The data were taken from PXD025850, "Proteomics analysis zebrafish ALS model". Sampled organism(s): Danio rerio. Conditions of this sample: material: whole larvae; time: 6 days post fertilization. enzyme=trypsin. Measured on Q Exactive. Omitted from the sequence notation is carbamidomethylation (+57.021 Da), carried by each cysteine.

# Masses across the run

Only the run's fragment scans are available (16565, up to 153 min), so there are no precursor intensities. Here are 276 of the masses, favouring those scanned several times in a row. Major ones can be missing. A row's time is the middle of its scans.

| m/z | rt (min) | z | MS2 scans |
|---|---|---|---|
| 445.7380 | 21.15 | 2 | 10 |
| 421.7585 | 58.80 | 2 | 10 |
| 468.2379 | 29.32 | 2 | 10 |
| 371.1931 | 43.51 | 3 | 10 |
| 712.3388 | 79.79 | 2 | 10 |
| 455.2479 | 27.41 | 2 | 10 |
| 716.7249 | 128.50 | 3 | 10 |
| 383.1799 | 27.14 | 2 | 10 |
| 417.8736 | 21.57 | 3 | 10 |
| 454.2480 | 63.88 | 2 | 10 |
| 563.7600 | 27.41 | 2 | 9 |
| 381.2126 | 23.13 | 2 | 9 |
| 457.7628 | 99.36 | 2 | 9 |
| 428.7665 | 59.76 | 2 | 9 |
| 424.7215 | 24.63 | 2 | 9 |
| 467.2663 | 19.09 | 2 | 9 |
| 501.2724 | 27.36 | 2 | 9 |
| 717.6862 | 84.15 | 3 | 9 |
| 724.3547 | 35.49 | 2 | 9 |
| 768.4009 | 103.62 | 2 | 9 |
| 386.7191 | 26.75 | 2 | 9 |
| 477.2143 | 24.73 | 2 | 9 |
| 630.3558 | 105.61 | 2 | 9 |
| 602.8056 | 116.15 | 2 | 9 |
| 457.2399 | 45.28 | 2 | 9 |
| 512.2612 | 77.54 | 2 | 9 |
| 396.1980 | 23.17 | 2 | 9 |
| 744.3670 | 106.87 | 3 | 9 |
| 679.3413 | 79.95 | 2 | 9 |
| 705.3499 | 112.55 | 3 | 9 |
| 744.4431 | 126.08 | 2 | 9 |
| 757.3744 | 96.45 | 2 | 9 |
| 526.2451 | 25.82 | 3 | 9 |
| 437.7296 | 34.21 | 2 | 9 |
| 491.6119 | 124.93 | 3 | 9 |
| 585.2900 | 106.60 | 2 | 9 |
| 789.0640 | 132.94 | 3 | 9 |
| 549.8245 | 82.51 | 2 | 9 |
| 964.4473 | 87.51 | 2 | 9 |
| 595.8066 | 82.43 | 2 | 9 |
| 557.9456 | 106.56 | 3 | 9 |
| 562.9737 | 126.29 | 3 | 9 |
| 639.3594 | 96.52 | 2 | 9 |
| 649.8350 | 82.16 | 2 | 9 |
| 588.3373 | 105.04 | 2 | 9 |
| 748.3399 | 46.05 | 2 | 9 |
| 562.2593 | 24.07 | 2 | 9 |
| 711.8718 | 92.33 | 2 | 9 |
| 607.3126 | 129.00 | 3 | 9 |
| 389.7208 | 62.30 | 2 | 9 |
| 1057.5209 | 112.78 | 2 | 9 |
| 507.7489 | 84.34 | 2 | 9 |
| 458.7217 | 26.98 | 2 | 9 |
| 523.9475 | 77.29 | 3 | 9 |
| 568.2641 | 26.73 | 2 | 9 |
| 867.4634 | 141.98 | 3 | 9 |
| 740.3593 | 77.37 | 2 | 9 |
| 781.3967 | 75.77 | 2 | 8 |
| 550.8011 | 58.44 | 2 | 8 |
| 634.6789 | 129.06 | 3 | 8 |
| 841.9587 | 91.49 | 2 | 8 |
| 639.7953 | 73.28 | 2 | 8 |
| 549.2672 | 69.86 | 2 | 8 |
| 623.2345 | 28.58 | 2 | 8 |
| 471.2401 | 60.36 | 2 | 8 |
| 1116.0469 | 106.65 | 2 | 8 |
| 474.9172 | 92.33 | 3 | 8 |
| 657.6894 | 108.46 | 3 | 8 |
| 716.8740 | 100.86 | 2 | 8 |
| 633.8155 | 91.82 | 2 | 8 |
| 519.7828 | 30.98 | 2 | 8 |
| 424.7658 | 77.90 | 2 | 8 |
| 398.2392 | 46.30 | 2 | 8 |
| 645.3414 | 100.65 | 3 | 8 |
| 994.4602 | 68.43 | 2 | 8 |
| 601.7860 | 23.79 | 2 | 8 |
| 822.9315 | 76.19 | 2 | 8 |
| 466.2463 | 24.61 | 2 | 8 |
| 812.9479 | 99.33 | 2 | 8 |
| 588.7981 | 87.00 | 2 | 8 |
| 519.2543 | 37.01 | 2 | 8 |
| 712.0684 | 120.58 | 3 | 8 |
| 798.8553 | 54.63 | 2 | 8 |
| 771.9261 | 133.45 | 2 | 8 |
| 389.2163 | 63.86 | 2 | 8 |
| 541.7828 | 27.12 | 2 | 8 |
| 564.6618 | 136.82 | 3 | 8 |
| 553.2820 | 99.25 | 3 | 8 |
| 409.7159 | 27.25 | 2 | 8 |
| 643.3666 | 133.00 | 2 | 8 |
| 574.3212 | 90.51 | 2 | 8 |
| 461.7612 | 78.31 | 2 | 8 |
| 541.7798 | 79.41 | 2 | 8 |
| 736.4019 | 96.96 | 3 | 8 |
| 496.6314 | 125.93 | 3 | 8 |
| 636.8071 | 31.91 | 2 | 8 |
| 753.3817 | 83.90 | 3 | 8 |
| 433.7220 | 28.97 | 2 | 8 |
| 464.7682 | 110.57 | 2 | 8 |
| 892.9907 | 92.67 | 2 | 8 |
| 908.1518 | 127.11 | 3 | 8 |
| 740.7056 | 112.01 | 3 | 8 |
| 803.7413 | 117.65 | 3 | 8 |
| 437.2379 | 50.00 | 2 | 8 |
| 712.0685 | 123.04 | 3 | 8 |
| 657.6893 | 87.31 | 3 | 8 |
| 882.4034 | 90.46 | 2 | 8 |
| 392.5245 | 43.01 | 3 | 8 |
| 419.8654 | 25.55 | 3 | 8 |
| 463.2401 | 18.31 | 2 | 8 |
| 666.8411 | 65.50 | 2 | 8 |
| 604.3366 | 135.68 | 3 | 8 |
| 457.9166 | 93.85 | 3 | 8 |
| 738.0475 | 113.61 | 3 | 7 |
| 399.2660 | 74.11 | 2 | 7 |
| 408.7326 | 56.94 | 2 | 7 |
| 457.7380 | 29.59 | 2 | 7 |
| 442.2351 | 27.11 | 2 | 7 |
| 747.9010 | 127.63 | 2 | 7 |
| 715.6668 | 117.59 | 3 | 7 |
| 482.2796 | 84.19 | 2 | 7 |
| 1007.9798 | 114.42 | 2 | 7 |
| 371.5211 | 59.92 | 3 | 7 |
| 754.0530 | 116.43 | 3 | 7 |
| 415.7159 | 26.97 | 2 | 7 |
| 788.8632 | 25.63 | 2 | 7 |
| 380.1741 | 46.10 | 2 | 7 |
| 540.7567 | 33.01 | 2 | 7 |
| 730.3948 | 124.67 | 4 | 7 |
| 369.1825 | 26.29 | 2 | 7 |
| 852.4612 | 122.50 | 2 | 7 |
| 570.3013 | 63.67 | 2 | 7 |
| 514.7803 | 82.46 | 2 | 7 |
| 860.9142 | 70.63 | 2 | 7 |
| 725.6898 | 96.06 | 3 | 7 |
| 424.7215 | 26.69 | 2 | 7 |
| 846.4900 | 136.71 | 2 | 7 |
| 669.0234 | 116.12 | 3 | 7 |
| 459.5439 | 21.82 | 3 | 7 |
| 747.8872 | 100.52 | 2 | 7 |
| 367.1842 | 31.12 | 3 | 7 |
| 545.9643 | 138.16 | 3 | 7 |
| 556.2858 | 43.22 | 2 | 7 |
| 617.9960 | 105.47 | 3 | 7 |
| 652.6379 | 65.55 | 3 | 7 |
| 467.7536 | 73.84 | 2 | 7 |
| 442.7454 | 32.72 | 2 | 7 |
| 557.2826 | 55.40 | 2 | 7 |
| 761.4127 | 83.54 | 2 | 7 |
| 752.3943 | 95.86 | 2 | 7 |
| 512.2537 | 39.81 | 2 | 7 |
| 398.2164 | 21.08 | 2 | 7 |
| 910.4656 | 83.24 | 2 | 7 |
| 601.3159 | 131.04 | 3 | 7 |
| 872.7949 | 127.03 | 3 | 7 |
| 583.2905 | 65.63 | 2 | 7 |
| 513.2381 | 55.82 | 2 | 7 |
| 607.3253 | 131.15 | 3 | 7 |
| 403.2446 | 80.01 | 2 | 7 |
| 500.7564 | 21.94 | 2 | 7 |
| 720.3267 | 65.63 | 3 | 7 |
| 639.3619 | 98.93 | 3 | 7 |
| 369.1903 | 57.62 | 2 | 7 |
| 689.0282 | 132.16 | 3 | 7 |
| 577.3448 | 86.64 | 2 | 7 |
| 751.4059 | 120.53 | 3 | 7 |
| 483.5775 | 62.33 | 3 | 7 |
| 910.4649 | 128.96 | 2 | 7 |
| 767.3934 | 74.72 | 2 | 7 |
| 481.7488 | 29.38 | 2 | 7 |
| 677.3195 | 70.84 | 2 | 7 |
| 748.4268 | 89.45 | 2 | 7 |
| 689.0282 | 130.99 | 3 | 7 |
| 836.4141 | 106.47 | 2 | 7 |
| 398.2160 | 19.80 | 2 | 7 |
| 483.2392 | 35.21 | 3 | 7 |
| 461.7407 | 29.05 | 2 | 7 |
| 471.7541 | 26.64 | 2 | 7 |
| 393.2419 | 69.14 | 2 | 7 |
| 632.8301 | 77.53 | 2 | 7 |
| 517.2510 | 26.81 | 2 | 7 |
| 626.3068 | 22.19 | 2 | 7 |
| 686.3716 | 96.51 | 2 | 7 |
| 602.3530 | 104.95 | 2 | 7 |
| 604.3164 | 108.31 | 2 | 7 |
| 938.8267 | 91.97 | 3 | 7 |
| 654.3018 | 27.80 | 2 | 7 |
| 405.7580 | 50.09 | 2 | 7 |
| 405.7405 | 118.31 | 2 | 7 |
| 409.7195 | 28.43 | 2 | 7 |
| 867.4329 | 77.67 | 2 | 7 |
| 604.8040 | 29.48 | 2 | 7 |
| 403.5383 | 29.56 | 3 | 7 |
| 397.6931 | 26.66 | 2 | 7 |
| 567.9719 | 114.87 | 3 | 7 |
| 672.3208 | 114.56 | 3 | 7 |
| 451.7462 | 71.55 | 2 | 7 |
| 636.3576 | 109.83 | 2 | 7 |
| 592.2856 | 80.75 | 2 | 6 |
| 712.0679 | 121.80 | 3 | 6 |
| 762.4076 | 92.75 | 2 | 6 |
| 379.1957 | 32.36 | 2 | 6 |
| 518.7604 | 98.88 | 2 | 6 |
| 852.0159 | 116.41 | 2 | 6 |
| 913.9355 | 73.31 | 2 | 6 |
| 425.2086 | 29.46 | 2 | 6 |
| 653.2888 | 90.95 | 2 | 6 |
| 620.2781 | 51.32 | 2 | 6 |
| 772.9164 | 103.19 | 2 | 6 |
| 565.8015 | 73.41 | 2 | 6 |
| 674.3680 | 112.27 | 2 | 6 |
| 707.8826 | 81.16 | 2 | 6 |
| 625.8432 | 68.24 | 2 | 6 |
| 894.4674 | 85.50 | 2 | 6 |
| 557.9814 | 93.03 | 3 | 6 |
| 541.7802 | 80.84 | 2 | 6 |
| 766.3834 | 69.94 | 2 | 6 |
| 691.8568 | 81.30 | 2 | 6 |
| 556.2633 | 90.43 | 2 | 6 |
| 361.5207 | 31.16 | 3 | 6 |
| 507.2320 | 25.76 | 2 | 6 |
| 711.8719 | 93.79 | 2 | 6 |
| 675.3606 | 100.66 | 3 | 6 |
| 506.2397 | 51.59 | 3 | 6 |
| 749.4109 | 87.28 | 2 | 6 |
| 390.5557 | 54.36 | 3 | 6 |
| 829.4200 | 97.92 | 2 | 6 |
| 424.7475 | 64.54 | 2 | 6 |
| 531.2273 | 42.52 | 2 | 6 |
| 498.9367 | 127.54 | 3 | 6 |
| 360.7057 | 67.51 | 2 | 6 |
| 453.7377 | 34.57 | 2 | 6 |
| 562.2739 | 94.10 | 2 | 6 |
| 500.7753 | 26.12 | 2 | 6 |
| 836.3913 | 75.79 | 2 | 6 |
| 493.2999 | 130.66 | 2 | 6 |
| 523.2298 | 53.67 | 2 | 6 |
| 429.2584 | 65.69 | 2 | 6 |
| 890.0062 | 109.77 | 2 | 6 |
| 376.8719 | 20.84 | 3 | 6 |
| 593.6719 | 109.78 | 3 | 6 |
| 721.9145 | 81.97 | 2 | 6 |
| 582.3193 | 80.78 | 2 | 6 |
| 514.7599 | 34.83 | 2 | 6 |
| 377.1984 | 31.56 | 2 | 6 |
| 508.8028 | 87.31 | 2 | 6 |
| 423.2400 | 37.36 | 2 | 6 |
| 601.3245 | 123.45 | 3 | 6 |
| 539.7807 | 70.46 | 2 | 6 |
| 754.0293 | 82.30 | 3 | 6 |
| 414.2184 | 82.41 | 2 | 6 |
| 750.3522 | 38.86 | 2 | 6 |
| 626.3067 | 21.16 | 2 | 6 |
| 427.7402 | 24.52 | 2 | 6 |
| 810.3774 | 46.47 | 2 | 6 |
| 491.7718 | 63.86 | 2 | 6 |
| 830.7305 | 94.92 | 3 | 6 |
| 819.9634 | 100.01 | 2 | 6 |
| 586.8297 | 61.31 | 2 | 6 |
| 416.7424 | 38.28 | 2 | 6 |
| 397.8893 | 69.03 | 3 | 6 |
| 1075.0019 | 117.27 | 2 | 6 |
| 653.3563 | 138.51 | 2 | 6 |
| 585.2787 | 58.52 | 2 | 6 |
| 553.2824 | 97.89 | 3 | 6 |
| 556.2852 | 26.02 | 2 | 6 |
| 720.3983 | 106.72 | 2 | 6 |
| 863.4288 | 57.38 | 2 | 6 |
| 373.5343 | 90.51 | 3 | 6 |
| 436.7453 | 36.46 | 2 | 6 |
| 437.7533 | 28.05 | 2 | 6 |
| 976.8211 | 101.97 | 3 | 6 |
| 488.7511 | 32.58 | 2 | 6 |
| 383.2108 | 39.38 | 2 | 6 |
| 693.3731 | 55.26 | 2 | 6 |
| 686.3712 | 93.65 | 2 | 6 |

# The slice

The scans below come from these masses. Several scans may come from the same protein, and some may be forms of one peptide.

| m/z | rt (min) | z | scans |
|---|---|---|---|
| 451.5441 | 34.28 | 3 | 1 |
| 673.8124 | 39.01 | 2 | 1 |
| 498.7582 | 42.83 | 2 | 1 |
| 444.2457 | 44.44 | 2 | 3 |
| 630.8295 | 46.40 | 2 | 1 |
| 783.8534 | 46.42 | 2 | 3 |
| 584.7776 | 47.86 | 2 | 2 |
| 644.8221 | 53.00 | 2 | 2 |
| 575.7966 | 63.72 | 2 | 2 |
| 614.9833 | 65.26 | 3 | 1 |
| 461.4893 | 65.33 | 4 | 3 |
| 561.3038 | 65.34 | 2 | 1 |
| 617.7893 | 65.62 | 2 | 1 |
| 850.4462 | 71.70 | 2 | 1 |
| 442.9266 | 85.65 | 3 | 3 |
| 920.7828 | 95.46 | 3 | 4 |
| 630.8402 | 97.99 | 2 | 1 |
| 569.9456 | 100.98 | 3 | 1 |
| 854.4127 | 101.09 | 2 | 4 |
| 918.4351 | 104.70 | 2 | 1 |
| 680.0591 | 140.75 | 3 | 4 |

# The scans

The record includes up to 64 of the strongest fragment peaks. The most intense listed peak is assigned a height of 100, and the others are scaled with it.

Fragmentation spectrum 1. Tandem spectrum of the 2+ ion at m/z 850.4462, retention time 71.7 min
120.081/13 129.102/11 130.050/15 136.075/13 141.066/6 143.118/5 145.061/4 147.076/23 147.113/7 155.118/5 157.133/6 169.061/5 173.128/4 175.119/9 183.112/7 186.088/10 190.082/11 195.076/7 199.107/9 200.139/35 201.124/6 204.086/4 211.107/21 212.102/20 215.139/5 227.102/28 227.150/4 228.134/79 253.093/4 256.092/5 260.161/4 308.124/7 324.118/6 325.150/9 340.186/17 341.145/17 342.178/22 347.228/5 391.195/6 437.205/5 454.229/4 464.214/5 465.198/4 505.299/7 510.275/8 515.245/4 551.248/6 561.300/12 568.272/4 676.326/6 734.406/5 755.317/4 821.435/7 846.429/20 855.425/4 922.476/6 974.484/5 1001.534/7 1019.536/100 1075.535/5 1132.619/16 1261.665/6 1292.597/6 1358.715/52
Proposed sequence: NLNPELPTSTQSASLK
Conf.: secure
Protein: Integrin alpha V (itgav, Q3LTM3)
Peaks accounted for:
129.102 → y1-H2O
147.113 → y1
173.128 → internal SL-CO
183.112 → internal SL-H2O
199.107 → internal PT
200.139 → a2
201.124 → internal SL
211.107 → b2-NH3
212.102 → internal NP
227.102 → internal PE
228.134 → b2
325.150 → b3-NH3
340.186 → internal PEL
341.145 → internal NPE
342.178 → b3
347.228 → y3
454.229 → internal LNPE
505.299 → y5
510.275 → y10(2+)
515.245 → internal PTSTQ
551.248 → b5-NH3
568.272 → b5
734.406 → y7
821.435 → y8
922.476 → y9
1001.534 → y10-H2O
1019.536 → y10
1132.619 → y11
1261.665 → y12
1358.715 → y13

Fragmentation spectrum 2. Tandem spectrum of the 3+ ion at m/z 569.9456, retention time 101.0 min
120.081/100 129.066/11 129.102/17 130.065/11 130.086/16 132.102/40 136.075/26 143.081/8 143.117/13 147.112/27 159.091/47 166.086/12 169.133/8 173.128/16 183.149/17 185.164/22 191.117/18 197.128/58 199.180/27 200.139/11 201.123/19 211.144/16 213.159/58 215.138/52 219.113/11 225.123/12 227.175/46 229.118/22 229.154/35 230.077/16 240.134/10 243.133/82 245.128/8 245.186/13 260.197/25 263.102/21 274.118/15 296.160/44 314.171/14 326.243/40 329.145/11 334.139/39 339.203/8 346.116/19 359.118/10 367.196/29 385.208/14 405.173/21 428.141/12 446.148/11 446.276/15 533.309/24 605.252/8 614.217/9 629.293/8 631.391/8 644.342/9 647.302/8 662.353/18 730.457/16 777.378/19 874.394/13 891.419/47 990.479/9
Proposed sequence: EIAAFDAVNDESWLK
Conf.: secure
Protein: Malate dehydrogenase (mdh1aa, A0A8M1P861)
Peaks accounted for:
120.081 → Imm-F
129.102 → y1-H2O
130.086 → y1-NH3
143.081 → internal AA
147.112 → y1
159.091 → Imm-W
191.117 → internal AF-CO
215.138 → a2
219.113 → internal AF
225.123 → b2-H2O
230.077 → internal ND
243.133 → b2
260.197 → y2
263.102 → internal FD
274.118 → internal SW
296.160 → b3-H2O
314.171 → b3
329.145 → internal VND
334.139 → internal AFD
359.118 → internal NDE
367.196 → b4-H2O
385.208 → b4
446.148 → internal NDES
446.276 → y3
533.309 → y4
629.293 → b6-H2O
644.342 → y5-H2O
647.302 → b6
662.353 → y5
777.378 → y6
874.394 → y7-NH3
891.419 → y7
990.479 → y8

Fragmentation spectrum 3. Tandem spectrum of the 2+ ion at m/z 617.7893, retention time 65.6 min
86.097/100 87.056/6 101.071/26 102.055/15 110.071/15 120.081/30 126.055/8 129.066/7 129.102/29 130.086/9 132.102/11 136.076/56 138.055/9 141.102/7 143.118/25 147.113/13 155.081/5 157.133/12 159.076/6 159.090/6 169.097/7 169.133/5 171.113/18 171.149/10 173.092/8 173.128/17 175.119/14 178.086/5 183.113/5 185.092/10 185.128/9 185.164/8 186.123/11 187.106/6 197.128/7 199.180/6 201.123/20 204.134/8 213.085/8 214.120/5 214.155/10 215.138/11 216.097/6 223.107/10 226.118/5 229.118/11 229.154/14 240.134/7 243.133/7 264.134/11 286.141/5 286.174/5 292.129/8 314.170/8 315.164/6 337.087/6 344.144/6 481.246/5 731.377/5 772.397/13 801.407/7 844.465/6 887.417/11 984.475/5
Proposed sequence: YSPDGYLYTR
Conf.: probable
Protein: Xanthine dehydrogenase/oxidase (xdh, E7F022)
Peaks accounted for:
86.097 → Imm-L/I
136.076 → Imm-Y
175.119 → y1
223.107 → a2
772.397 → y6
887.417 → y7
984.475 → y8

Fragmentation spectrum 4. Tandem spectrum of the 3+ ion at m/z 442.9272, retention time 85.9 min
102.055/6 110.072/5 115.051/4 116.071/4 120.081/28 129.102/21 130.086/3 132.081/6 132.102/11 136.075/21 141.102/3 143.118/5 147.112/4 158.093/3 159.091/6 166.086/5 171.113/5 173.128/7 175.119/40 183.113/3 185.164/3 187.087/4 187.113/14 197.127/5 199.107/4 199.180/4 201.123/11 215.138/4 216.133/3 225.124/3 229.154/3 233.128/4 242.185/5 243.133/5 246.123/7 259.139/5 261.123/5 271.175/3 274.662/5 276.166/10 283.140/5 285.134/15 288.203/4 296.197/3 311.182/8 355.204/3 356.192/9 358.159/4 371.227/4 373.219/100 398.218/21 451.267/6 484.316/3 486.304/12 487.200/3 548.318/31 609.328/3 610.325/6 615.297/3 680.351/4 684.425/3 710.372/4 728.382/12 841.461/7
Proposed sequence: LKELEDLLPTR
Conf.: secure
Protein: DnaJ homolog subfamily A member 2 (dnaja2a, Q7ZUP5)
Peaks accounted for:
102.055 → Imm-E
158.093 → y1-NH3
171.113 → internal PT-CO
175.119 → y1
187.113 → y3(2+)
199.107 → internal PT
215.138 → internal EL-CO
225.124 → internal EL-H2O
242.185 → b2
243.133 → internal EL
259.139 → y2-NH3
276.166 → y2
355.204 → y3-H2O
356.192 → y3-NH3
358.159 → internal LED
371.227 → b3
373.219 → y3
484.316 → b4
486.304 → y4
487.200 → internal ELED
710.372 → b6-H2O
728.382 → b6
841.461 → b7

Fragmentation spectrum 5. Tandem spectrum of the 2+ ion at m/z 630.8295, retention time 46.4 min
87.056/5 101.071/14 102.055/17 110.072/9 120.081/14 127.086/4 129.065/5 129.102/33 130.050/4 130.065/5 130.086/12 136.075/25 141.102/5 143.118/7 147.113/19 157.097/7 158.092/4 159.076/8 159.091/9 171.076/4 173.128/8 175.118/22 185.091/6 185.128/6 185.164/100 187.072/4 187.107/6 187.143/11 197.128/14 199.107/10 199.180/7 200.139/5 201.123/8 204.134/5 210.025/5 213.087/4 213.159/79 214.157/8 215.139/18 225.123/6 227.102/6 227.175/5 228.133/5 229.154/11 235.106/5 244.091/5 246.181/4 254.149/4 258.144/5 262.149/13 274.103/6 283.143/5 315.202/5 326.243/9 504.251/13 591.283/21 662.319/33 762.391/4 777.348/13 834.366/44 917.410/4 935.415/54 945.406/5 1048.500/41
Proposed sequence: VILTGDASGGSGAR
Conf.: secure
Protein: Sortilin (sort1b, A5PMG8)
Peaks accounted for:
101.071 → internal GA-CO
129.065 → internal GA
158.092 → y1-NH3
159.076 → internal TG
175.118 → y1
185.164 → a2
187.072 → internal DA
187.143 → internal LT-CO
197.128 → internal LT-H2O
199.180 → internal IL-CO
213.159 → b2
215.139 → internal LT
227.175 → internal IL
244.091 → internal GDA
274.103 → internal TGD
326.243 → b3
504.251 → y6
591.283 → y7
662.319 → y8
777.348 → y9
834.366 → y10
917.410 → y11-H2O
935.415 → y11
1048.500 → y12

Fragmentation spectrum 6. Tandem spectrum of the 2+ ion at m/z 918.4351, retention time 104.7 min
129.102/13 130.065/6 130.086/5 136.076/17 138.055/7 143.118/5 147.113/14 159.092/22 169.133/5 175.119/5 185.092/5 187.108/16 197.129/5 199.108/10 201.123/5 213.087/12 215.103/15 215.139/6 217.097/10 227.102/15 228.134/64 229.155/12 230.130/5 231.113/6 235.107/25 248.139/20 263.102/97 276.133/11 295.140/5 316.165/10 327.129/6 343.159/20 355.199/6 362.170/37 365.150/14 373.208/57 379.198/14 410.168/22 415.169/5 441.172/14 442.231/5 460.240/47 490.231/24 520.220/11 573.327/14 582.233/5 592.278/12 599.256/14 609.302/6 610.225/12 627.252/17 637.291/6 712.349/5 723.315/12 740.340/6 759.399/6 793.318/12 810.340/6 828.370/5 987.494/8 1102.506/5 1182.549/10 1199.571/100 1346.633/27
Proposed sequence: FDVQFPDNNWLSPEK
Conf.: secure
Protein: DnaJ homolog subfamily A member 2 (dnaja2a, Q7ZUP5)
Peaks accounted for:
129.102 → y1-H2O
130.086 → y1-NH3
147.113 → y1
159.092 → Imm-W
185.092 → internal SP
187.108 → internal DV-CO
199.108 → internal PE-CO
201.123 → internal LS
213.087 → internal PD
215.103 → internal DV
227.102 → internal PE
228.134 → internal VQ
235.107 → a2
248.139 → internal QF-CO
263.102 → b2
276.133 → internal QF
327.129 → internal PDN
343.159 → internal DVQ
355.199 → y3-H2O
362.170 → b3
373.208 → y3
415.169 → internal NNW
441.172 → internal PDNN
442.231 → y4-H2O
460.240 → y4
490.231 → b4
573.327 → y5
609.302 → a5
627.252 → internal PDNNW
637.291 → b5
740.340 → internal PDNNWL
759.399 → y6
987.494 → y8
1102.506 → y9
1182.549 → y10-NH3
1199.571 → y10
1346.633 → y11

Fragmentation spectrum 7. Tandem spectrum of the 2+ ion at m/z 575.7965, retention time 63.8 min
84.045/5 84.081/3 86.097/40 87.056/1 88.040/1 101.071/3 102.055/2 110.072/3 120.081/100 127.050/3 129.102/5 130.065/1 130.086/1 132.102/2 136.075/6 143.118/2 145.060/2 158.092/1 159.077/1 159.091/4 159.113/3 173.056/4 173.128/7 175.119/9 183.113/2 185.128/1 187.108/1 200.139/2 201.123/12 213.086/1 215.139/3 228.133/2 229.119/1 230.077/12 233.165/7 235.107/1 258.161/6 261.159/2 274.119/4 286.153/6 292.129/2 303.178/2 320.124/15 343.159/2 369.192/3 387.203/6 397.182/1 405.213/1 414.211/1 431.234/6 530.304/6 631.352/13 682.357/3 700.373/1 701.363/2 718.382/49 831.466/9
Proposed sequence: GDFISTVQQR
Conf.: secure
Protein: Malate dehydrogenase (mdh1aa, A0A8M1P861)
Peaks accounted for:
84.045 → Imm-Q-NH3
86.097 → Imm-L/I
88.040 → Imm-D
101.071 → Imm-Q
120.081 → Imm-F
145.060 → a2
158.092 → y1-NH3
173.056 → b2
173.128 → internal IS-CO
175.119 → y1
183.113 → internal IS-H2O
200.139 → internal VQ-CO
201.123 → internal IS
228.133 → internal VQ
233.165 → internal FI-CO
261.159 → internal FI
286.153 → y2-NH3
292.129 → a3
303.178 → y2
320.124 → b3
414.211 → y3-NH3
431.234 → y3
530.304 → y4
631.352 → y5
700.373 → y6-H2O
701.363 → y6-NH3
718.382 → y6
831.466 → y7

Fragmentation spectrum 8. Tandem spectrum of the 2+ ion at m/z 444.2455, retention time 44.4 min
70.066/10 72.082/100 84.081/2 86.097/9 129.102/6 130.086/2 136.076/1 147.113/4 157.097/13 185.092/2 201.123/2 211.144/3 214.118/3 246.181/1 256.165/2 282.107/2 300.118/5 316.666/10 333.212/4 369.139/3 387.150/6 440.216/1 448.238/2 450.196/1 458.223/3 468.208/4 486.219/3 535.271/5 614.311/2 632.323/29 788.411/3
Proposed sequence: VGVPSDSVK
Conf.: secure
Protein: Malate dehydrogenase (mdh1aa, A0A8M1P861)
Peaks accounted for:
70.066 → Imm-P
72.082 → Imm-V
84.081 → Imm-K-NH3
129.102 → a2
130.086 → y1-NH3
147.113 → y1
157.097 → b2
185.092 → internal PS
246.181 → y2
256.165 → b3
282.107 → internal PSD-H2O
300.118 → internal PSD
316.666 → y6(2+)
333.212 → y3
387.150 → internal PSDS
448.238 → y4
486.219 → internal PSDSV
535.271 → y5
614.311 → y6-H2O
632.323 → y6
788.411 → y8

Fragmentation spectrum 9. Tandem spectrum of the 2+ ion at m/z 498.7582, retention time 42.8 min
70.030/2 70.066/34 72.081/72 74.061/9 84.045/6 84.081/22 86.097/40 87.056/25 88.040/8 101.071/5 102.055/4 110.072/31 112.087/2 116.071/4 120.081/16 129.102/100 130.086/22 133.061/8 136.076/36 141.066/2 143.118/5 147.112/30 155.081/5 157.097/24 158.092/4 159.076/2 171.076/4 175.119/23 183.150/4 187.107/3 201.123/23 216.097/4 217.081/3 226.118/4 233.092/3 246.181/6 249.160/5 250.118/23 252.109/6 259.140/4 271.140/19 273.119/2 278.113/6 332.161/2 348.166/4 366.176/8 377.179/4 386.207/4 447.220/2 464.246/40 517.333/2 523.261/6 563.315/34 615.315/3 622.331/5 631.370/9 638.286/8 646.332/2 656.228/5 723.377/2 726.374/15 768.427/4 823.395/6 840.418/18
Proposed sequence: GVNYVSTTR
Conf.: secure
Protein: Cathepsin Z (ctsz, Q5XJD4)
Peaks accounted for:
72.081 → Imm-V
74.061 → Imm-T
87.056 → Imm-N
112.087 → Imm-R-NH3
129.102 → a2
136.076 → Imm-Y
157.097 → b2
158.092 → y1-NH3
175.119 → y1
187.107 → internal VS
250.118 → internal NY-CO
259.140 → y2-NH3
271.140 → b3
278.113 → internal NY
377.179 → internal VNY
447.220 → y4-NH3
464.246 → y4
563.315 → y5
726.374 → y6
823.395 → y7-NH3
840.418 → y7

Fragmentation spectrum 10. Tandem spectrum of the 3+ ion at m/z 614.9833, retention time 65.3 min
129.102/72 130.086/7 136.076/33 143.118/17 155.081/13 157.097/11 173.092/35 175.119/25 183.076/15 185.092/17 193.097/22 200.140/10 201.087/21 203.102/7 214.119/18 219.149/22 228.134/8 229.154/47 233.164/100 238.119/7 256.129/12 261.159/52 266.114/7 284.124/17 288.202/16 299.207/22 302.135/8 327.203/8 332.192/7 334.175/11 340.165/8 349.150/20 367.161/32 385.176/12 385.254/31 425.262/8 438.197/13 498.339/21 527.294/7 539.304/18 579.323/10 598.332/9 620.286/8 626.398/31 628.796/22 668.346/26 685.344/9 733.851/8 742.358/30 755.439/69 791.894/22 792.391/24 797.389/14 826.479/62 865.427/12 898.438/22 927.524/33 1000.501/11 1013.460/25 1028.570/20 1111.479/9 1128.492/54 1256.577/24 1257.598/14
Proposed sequence: IFVGGIKDDTEENHLR
Conf.: secure
Protein: Heterogeneous nuclear ribonucleoprotein A1 (hnrnpa1b, Q803K3)
Peaks accounted for:
175.119 → y1
214.119 → internal VGG
228.134 → internal GGI
233.164 → a2
261.159 → b2
288.202 → y2
299.207 → internal GIK
327.203 → internal VGGI
425.262 → y3
539.304 → y4
620.286 → y10-NH3(2+)
628.796 → y10(2+)
668.346 → y5
685.344 → y11(2+)
733.851 → y13-NH3(2+)
742.358 → y13(2+)
791.894 → y14(2+)
792.391 → y14(2+) M+1
797.389 → y6
865.427 → y15(2+)
898.438 → y7
1013.460 → y8
1128.492 → y9
1256.577 → y10

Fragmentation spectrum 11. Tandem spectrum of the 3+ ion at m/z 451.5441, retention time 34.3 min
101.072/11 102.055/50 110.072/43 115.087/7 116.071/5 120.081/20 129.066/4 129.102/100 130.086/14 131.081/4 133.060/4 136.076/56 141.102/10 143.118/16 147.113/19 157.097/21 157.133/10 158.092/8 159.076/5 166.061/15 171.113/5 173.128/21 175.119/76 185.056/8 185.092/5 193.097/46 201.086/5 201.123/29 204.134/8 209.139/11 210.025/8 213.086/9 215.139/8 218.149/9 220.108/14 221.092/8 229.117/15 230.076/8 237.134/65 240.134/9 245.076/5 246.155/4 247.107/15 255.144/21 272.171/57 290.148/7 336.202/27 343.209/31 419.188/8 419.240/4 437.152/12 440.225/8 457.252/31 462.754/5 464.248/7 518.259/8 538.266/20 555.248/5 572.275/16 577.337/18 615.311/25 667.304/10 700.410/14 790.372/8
Proposed sequence: VHVSDENDNAPR
Conf.: secure
Protein: Protocadherin 10a (pcdh10a, Q6NYV7)
Peaks accounted for:
102.055 → Imm-E
110.072 → Imm-H
158.092 → y1-NH3
175.119 → y1
209.139 → a2
237.134 → b2
255.144 → y2-NH3
272.171 → y2
336.202 → b3
343.209 → y3
440.225 → y4-NH3
457.252 → y4
538.266 → b5
555.248 → y5-NH3
572.275 → y5
667.304 → b6

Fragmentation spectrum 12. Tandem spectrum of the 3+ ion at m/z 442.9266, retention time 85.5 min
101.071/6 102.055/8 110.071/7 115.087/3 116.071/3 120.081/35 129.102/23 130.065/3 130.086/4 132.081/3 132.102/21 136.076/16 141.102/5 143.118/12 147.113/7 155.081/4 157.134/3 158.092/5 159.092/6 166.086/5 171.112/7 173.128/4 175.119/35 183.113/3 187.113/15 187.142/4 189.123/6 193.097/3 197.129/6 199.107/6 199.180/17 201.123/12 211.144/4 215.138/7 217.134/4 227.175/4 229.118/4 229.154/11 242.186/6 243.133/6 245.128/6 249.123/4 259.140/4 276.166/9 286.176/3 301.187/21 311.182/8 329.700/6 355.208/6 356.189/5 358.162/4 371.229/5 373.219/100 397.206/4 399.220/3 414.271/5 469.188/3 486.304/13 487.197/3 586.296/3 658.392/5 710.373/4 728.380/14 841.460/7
Same precursor as scan 4 and at about the same time. Recurring here: scan 4's b3, b6, b7, y1, y2, y3, y3(2+) and y4.
Proposed sequence: LKELEDLLPTR
Conf.: secure
Protein: DnaJ homolog subfamily A member 2 (dnaja2a, Q7ZUP5)
Peaks accounted for:
102.055 → Imm-E
158.092 → y1-NH3
175.119 → y1
187.113 → y3(2+)
242.186 → b2
259.140 → y2-NH3
276.166 → y2
355.208 → y3-H2O
356.189 → y3-NH3
358.162 → internal LED
371.229 → b3
373.219 → y3
486.304 → y4
710.373 → b6-H2O
728.380 → b6
841.460 → b7

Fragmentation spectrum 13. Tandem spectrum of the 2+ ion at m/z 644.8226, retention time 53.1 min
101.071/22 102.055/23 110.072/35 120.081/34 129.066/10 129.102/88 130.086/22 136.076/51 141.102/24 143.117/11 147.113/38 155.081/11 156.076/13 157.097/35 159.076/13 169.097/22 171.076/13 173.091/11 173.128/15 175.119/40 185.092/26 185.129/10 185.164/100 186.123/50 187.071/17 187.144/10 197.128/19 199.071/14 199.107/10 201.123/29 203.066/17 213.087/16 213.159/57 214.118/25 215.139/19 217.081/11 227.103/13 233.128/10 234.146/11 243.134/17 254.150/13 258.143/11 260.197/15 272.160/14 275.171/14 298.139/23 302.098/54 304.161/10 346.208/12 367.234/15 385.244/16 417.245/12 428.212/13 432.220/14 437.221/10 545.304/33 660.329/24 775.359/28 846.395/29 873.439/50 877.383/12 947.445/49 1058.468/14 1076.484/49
Proposed sequence: VLETADDIQER
Conf.: secure
Protein: Spectrin alpha chain, non-erythrocytic 1 (sptan1, A0A8M9PQF2)
Peaks accounted for:
101.071 → Imm-Q
102.055 → Imm-E
175.119 → y1
185.164 → a2
213.159 → b2
302.098 → internal ADD
304.161 → y2
432.220 → y3
545.304 → y4
660.329 → y5
775.359 → y6
846.395 → y7
947.445 → y8
1058.468 → y9-H2O
1076.484 → y9

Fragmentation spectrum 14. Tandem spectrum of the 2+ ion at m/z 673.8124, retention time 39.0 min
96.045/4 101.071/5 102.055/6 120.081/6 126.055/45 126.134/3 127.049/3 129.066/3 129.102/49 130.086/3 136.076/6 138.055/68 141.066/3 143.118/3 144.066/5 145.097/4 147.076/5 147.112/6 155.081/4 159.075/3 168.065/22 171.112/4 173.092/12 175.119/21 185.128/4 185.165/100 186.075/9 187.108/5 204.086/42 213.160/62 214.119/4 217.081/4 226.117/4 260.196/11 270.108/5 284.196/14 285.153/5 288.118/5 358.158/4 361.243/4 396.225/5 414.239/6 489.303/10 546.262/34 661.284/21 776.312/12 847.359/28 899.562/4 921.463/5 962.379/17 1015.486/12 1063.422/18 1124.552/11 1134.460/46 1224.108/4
Proposed sequence: IVATDADDGENAR
Conf.: secure
Protein: Protocadherin 10a (pcdh10a, Q6NYV7)
Peaks accounted for:
102.055 → Imm-E
143.118 → internal VA-CO
145.097 → internal AT-CO
155.081 → internal AT-H2O
171.112 → internal VA
173.092 → internal AT
175.119 → y1
185.165 → a2
213.160 → b2
217.081 → internal TD
270.108 → internal ATD-H2O
284.196 → b3
288.118 → internal ATD
546.262 → y5
661.284 → y6
776.312 → y7
847.359 → y8
962.379 → y9
1063.422 → y10
1134.460 → y11

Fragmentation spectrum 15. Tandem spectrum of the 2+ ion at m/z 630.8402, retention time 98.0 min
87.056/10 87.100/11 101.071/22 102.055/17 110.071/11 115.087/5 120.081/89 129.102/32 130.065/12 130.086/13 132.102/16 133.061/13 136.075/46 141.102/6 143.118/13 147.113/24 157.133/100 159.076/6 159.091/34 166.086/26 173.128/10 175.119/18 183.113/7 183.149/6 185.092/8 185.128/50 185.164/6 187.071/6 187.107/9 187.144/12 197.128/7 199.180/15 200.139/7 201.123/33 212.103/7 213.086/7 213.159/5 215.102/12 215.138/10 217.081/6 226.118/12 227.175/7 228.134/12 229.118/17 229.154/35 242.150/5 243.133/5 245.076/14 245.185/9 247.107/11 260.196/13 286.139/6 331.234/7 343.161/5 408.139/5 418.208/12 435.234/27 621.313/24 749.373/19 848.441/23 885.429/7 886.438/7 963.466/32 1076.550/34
Proposed sequence: AILDVQWPYR
Conf.: secure
Protein: Integrin alpha V (itgav, Q3LTM3)
Peaks accounted for:
101.071 → Imm-Q
136.075 → Imm-Y
157.133 → a2
159.091 → Imm-W
175.119 → y1
185.128 → b2
343.161 → internal DVQ
418.208 → y3-NH3
435.234 → y3
621.313 → y4
749.373 → y5
848.441 → y6
963.466 → y7
1076.550 → y8

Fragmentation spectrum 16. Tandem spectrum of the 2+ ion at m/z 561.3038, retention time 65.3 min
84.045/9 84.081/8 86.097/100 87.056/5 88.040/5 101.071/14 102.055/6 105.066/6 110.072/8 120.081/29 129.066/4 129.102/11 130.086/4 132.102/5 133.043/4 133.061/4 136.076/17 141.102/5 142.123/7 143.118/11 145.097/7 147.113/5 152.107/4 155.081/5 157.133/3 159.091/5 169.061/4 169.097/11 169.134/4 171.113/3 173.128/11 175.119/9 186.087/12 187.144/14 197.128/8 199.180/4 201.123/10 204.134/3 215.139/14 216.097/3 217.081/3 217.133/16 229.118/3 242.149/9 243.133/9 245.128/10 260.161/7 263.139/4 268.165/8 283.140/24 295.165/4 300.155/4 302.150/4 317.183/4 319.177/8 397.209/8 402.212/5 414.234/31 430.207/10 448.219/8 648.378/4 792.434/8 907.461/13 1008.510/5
Proposed sequence: LTDGSFQVVR
Conf.: secure
Protein: CTCK domain-containing protein (muc5.3, A0A8M9QC84)
Peaks accounted for:
84.045 → Imm-Q-NH3
86.097 → Imm-L/I
88.040 → Imm-D
101.071 → Imm-Q
120.081 → Imm-F
175.119 → y1
187.144 → a2
197.128 → b2-H2O
215.139 → b2
648.378 → y5
792.434 → y7
907.461 → y8
1008.510 → y9

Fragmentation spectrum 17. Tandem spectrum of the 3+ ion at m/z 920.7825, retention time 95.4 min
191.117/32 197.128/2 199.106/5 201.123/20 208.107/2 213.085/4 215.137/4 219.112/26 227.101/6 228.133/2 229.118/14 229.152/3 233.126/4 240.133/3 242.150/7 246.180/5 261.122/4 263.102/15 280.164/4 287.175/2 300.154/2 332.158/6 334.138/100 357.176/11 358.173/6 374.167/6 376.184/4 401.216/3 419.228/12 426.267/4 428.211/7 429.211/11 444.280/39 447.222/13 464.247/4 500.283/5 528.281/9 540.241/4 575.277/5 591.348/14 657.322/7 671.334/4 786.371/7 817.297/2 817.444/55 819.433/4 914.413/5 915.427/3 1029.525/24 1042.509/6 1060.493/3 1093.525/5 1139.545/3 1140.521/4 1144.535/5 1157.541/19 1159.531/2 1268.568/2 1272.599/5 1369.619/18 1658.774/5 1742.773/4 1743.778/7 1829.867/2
Proposed sequence: AFDLQPPYAVEEQKDPDPEFPTVK
Conf.: probable
Protein: Phosphoglucomutase-2 (pgm2, Q6NYE3)
Peaks accounted for:
191.117 → a2
199.106 → internal PT
201.123 → internal TV
213.085 → internal DP
219.112 → b2
227.101 → internal PE
229.118 → internal DL
229.152 → y2-NH3
233.126 → internal PY-CO
242.150 → internal LQ
246.180 → y2
261.122 → internal PY
263.102 → internal FD
287.175 → y5-H2O(2+)
300.154 → internal AVE
332.158 → internal PYA
334.138 → b3
357.176 → internal DLQ
358.173 → internal PPY
374.167 → internal PEF
376.184 → internal FDL
419.228 → a4
426.267 → y4-H2O
429.211 → b4-H2O
444.280 → y4
447.222 → b4
528.281 → internal PPYAV
575.277 → b5
591.348 → y5
657.322 → internal PPYAVE
671.334 → internal PEFPTV
817.444 → y7
915.427 → b8-NH3
1029.525 → y9
1093.525 → y19(2+)
1144.535 → y10
1658.774 → y14

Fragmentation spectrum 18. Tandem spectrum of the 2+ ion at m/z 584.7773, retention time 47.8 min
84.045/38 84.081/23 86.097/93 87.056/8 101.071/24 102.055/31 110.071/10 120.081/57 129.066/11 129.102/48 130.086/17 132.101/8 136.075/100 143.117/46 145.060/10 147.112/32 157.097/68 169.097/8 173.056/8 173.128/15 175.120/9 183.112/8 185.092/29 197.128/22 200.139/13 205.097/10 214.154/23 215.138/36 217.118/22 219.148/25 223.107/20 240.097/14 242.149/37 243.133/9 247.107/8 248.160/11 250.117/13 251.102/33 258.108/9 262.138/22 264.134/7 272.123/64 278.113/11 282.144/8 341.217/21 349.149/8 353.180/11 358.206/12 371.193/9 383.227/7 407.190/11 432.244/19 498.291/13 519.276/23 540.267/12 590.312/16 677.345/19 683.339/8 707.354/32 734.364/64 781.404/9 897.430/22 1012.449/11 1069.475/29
Proposed sequence: VGDYGSASGLDK
Conf.: secure
Protein: Cathepsin Z (ctsz, Q5XJD4)
Peaks accounted for:
84.081 → Imm-K-NH3
86.097 → Imm-L/I
129.102 → a2
130.086 → y1-NH3
136.075 → Imm-Y
145.060 → internal GS
147.112 → y1
157.097 → b2
173.056 → internal GD
262.138 → y2
272.123 → b3
432.244 → y4
519.276 → y5
590.312 → y6
677.345 → y7
734.364 → y8
897.430 → y9
1012.449 → y10
1069.475 → y11

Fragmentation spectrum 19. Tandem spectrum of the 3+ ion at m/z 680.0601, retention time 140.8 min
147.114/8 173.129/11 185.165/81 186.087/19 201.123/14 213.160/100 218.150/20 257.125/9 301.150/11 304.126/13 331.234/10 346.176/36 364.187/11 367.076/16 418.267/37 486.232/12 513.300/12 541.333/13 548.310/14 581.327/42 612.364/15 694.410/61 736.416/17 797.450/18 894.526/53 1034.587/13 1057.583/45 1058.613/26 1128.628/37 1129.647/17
Proposed sequence: VLVTGAAGQIAYSLLYSIAK
Conf.: secure
Protein: Malate dehydrogenase (mdh1aa, A0A8M1P861)
Peaks accounted for:
147.114 → y1
185.165 → a2
186.087 → internal GQ
201.123 → y2-NH3
213.160 → b2
218.150 → y2
257.125 → internal AGQ
301.150 → internal TGAA
331.234 → y3
346.176 → internal YSL-H2O
364.187 → internal YSL
418.267 → y4
541.333 → b6
581.327 → y5
612.364 → b7
694.410 → y6
797.450 → b9
894.526 → y8
1057.583 → y9
1128.628 → y10

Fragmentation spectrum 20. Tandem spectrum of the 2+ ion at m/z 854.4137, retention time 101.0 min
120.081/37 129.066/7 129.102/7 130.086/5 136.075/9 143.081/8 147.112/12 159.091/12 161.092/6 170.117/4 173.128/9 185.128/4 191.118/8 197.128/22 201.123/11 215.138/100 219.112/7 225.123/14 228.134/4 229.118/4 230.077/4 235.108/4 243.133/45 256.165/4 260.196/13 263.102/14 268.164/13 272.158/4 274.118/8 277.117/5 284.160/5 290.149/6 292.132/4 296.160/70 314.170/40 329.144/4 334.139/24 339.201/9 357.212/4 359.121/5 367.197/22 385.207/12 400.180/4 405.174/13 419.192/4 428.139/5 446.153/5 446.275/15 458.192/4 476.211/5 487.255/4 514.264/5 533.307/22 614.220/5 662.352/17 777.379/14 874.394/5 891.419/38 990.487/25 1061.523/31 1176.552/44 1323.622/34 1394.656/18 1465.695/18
Same neutral mass as scan 2, in a different charge state and at about the same time. The peaks in common include scan 2's y1, y2, y3, y4, y5, y6, y7 and y8.
Proposed sequence: EIAAFDAVNDESWLK
Conf.: secure
Protein: Malate dehydrogenase (mdh1aa, A0A8M1P861)
Peaks accounted for:
120.081 → Imm-F
129.102 → y1-H2O
130.086 → y1-NH3
143.081 → internal AA
147.112 → y1
159.091 → Imm-W
185.128 → internal IA
191.118 → internal AF-CO
215.138 → a2
219.112 → internal AF
225.123 → b2-H2O
230.077 → internal ND
235.108 → internal FD-CO
243.133 → b2
256.165 → internal IAA
260.196 → y2
263.102 → internal FD
274.118 → internal SW
290.149 → internal AAF
296.160 → b3-H2O
314.170 → b3
329.144 → internal VND
334.139 → internal AFD
357.212 → a4
359.121 → internal NDE
367.197 → b4-H2O
385.207 → b4
400.180 → internal DAVN
405.174 → internal AAFD
446.153 → internal NDES
446.275 → y3
514.264 → b5-H2O
533.307 → y4
662.352 → y5
777.379 → y6
874.394 → y7-NH3
891.419 → y7
990.487 → y8
1061.523 → y9
1176.552 → y10
1323.622 → y11
1394.656 → y12
1465.695 → y13

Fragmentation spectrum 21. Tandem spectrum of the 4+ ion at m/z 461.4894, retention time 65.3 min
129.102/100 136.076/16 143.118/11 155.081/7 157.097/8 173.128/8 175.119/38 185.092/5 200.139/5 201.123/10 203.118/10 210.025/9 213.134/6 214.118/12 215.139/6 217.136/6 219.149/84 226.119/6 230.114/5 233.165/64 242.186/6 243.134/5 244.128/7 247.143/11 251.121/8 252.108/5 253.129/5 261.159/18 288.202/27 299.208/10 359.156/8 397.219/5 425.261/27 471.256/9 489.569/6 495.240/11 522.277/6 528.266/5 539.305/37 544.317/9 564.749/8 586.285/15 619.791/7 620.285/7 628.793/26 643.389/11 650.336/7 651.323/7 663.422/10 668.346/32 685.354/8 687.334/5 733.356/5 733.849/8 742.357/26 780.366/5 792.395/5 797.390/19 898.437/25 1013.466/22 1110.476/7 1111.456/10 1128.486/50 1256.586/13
The same neutral mass as scan 10, at another charge and at about the same time. Recurring here: scan 10's y5, y6, y7, y8, y9, y10, y10(2+) and y13(2+).
Proposed sequence: IFVGGIKDDTEENHLR
Conf.: secure
Protein: Heterogeneous nuclear ribonucleoprotein A1 (hnrnpa1b, Q803K3)
Peaks accounted for:
129.102 → internal VG-CO
157.097 → internal VG
175.119 → y1
213.134 → y3(2+)
214.118 → internal VGG
219.149 → internal FV-CO
233.165 → a2
242.186 → internal IK
244.128 → internal KD
247.143 → internal FV
252.108 → internal NH
261.159 → b2
288.202 → y2
299.208 → internal GIK
359.156 → internal KDD
425.261 → y3
495.240 → y13(3+)
522.277 → y4-NH3
528.266 → y14(3+)
539.305 → y4
564.749 → y9(2+)
619.791 → y10-H2O(2+)
620.285 → y10-NH3(2+)
628.793 → y10(2+)
650.336 → y5-H2O
651.323 → y5-NH3
668.346 → y5
733.356 → y13-H2O(2+)
733.849 → y13-NH3(2+)
742.357 → y13(2+)
780.366 → y6-NH3
797.390 → y6
898.437 → y7
1013.466 → y8
1110.476 → y9-H2O
1111.456 → y9-NH3
1128.486 → y9
1256.586 → y10

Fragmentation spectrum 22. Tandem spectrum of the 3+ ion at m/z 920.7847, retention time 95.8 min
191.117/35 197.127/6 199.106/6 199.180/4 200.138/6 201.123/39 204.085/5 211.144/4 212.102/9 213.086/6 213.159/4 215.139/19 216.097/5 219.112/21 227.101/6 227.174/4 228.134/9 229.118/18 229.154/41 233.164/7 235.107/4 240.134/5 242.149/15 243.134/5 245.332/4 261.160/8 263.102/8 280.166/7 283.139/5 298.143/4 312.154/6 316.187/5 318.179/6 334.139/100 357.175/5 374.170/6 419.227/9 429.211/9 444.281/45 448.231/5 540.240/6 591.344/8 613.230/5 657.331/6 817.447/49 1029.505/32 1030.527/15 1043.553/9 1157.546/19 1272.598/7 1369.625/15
The same precursor as scan 17 and at about the same time. Recurring here: scan 17's b2, b3, y4, y5, y7 and y9.
Proposed sequence: AFDLQPPYAVEEQKDPDPEFPTVK
Conf.: probable
Protein: Phosphoglucomutase-2 (pgm2, Q6NYE3)
Peaks accounted for:
191.117 → a2
199.106 → internal PT
201.123 → internal TV
213.086 → internal DP
219.112 → b2
227.101 → internal PE
229.118 → internal DL
229.154 → y2-NH3
235.107 → internal YA
242.149 → internal LQ
263.102 → internal FD
334.139 → b3
357.175 → internal DLQ
374.170 → internal PEF
429.211 → b4-H2O
444.281 → y4
591.344 → y5
817.447 → y7
1029.505 → y9
1157.546 → y20(2+)

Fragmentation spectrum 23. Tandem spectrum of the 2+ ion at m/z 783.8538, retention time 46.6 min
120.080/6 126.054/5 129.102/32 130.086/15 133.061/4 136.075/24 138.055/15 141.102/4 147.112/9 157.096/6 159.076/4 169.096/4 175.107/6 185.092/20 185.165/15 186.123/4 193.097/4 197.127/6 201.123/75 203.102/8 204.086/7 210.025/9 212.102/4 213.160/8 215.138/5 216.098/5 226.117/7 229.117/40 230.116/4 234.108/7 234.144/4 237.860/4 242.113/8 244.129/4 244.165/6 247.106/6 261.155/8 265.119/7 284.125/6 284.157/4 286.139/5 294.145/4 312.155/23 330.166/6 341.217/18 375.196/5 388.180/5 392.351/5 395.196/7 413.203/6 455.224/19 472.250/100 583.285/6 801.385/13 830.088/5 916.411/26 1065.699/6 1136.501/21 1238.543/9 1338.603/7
Proposed sequence: DLTTGYDSNQPNNK
Conf.: secure
Protein: Phosphoglucomutase-2 (pgm2, Q6NYE3)
Peaks accounted for:
129.102 → y1-H2O
130.086 → y1-NH3
136.075 → Imm-Y
147.112 → y1
159.076 → internal TG
175.107 → internal TT-CO
185.092 → internal TT-H2O
197.127 → internal LT-H2O
201.123 → a2
203.102 → internal TT
212.102 → internal PN
215.138 → internal LT
226.117 → internal QP
229.117 → b2
244.129 → y2-NH3
261.155 → y2
312.155 → b3-H2O
330.166 → b3
375.196 → y3
413.203 → b4-H2O
455.224 → y4-NH3
472.250 → y4
583.285 → y5-NH3
801.385 → y7
916.411 → y8
1136.501 → y10
1338.603 → y12

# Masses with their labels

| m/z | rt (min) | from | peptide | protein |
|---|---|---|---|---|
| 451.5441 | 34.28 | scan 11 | VHVSDENDNAPR | pcdh10a |
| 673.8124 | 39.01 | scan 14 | IVATDADDGENAR | pcdh10a |
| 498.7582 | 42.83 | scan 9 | GVNYVSTTR | ctsz |
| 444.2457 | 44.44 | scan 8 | VGVPSDSVK | mdh1aa |
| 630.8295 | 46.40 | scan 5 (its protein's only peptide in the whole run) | VILTGDASGGSGAR | sort1b (rests on one peptide) |
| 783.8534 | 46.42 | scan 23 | DLTTGYDSNQPNNK | pgm2 |
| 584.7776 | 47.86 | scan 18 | VGDYGSASGLDK | ctsz |
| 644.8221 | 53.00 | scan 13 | VLETADDIQER | sptan1 |
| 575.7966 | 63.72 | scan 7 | GDFISTVQQR | mdh1aa |
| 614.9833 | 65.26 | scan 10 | IFVGGIKDDTEENHLR | hnrnpa1b |
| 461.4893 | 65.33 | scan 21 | IFVGGIKDDTEENHLR | hnrnpa1b |
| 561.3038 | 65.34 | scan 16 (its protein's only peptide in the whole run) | LTDGSFQVVR | muc5.3 (rests on one peptide) |
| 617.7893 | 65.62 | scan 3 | YSPDGYLYTR | xdh |
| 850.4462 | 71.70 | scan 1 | NLNPELPTSTQSASLK | itgav |
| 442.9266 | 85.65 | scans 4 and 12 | LKELEDLLPTR | dnaja2a |
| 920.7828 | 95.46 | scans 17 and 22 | AFDLQPPYAVEEQKDPDPEFPTVK | pgm2 |
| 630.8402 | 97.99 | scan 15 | AILDVQWPYR | itgav |
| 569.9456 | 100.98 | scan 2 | EIAAFDAVNDESWLK | mdh1aa |
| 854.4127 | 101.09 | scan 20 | EIAAFDAVNDESWLK | mdh1aa |
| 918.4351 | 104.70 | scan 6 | FDVQFPDNNWLSPEK | dnaja2a |
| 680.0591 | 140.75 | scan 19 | VLVTGAAGQIAYSLLYSIAK | mdh1aa |

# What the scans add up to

- Scans 1 and 15: 2 peptides of Integrin alpha V (itgav, Q3LTM3). These scans cover residues 818-827 and 962-977 of its 1045 residues.
- Scans 2, 7, 8, 19 and 20: 4 peptides of Malate dehydrogenase (mdh1aa, A0A8M1P861). These scans cover residues 7-26, 171-179 and 206-230 of its 354 residues.
- Scans 4, 6 and 12: 2 peptides of DnaJ homolog subfamily A member 2 (dnaja2a, Q7ZUP5). These scans cover residues 334-359 of its 412 residues.
- Scans 9 and 18: 2 peptides of Cathepsin Z (ctsz, Q5XJD4). These scans cover residues 65-73 and 182-193 of its 301 residues.
- Scans 11 and 14: 2 peptides of Protocadherin 10a (pcdh10a, Q6NYV7). These scans cover residues 430-441 and 579-591 of its 1001 residues.
- Scans 17, 22 and 23: 2 peptides of Phosphoglucomutase-2 (pgm2, Q6NYE3). These scans cover residues 267-290 and 519-532 of its 611 residues.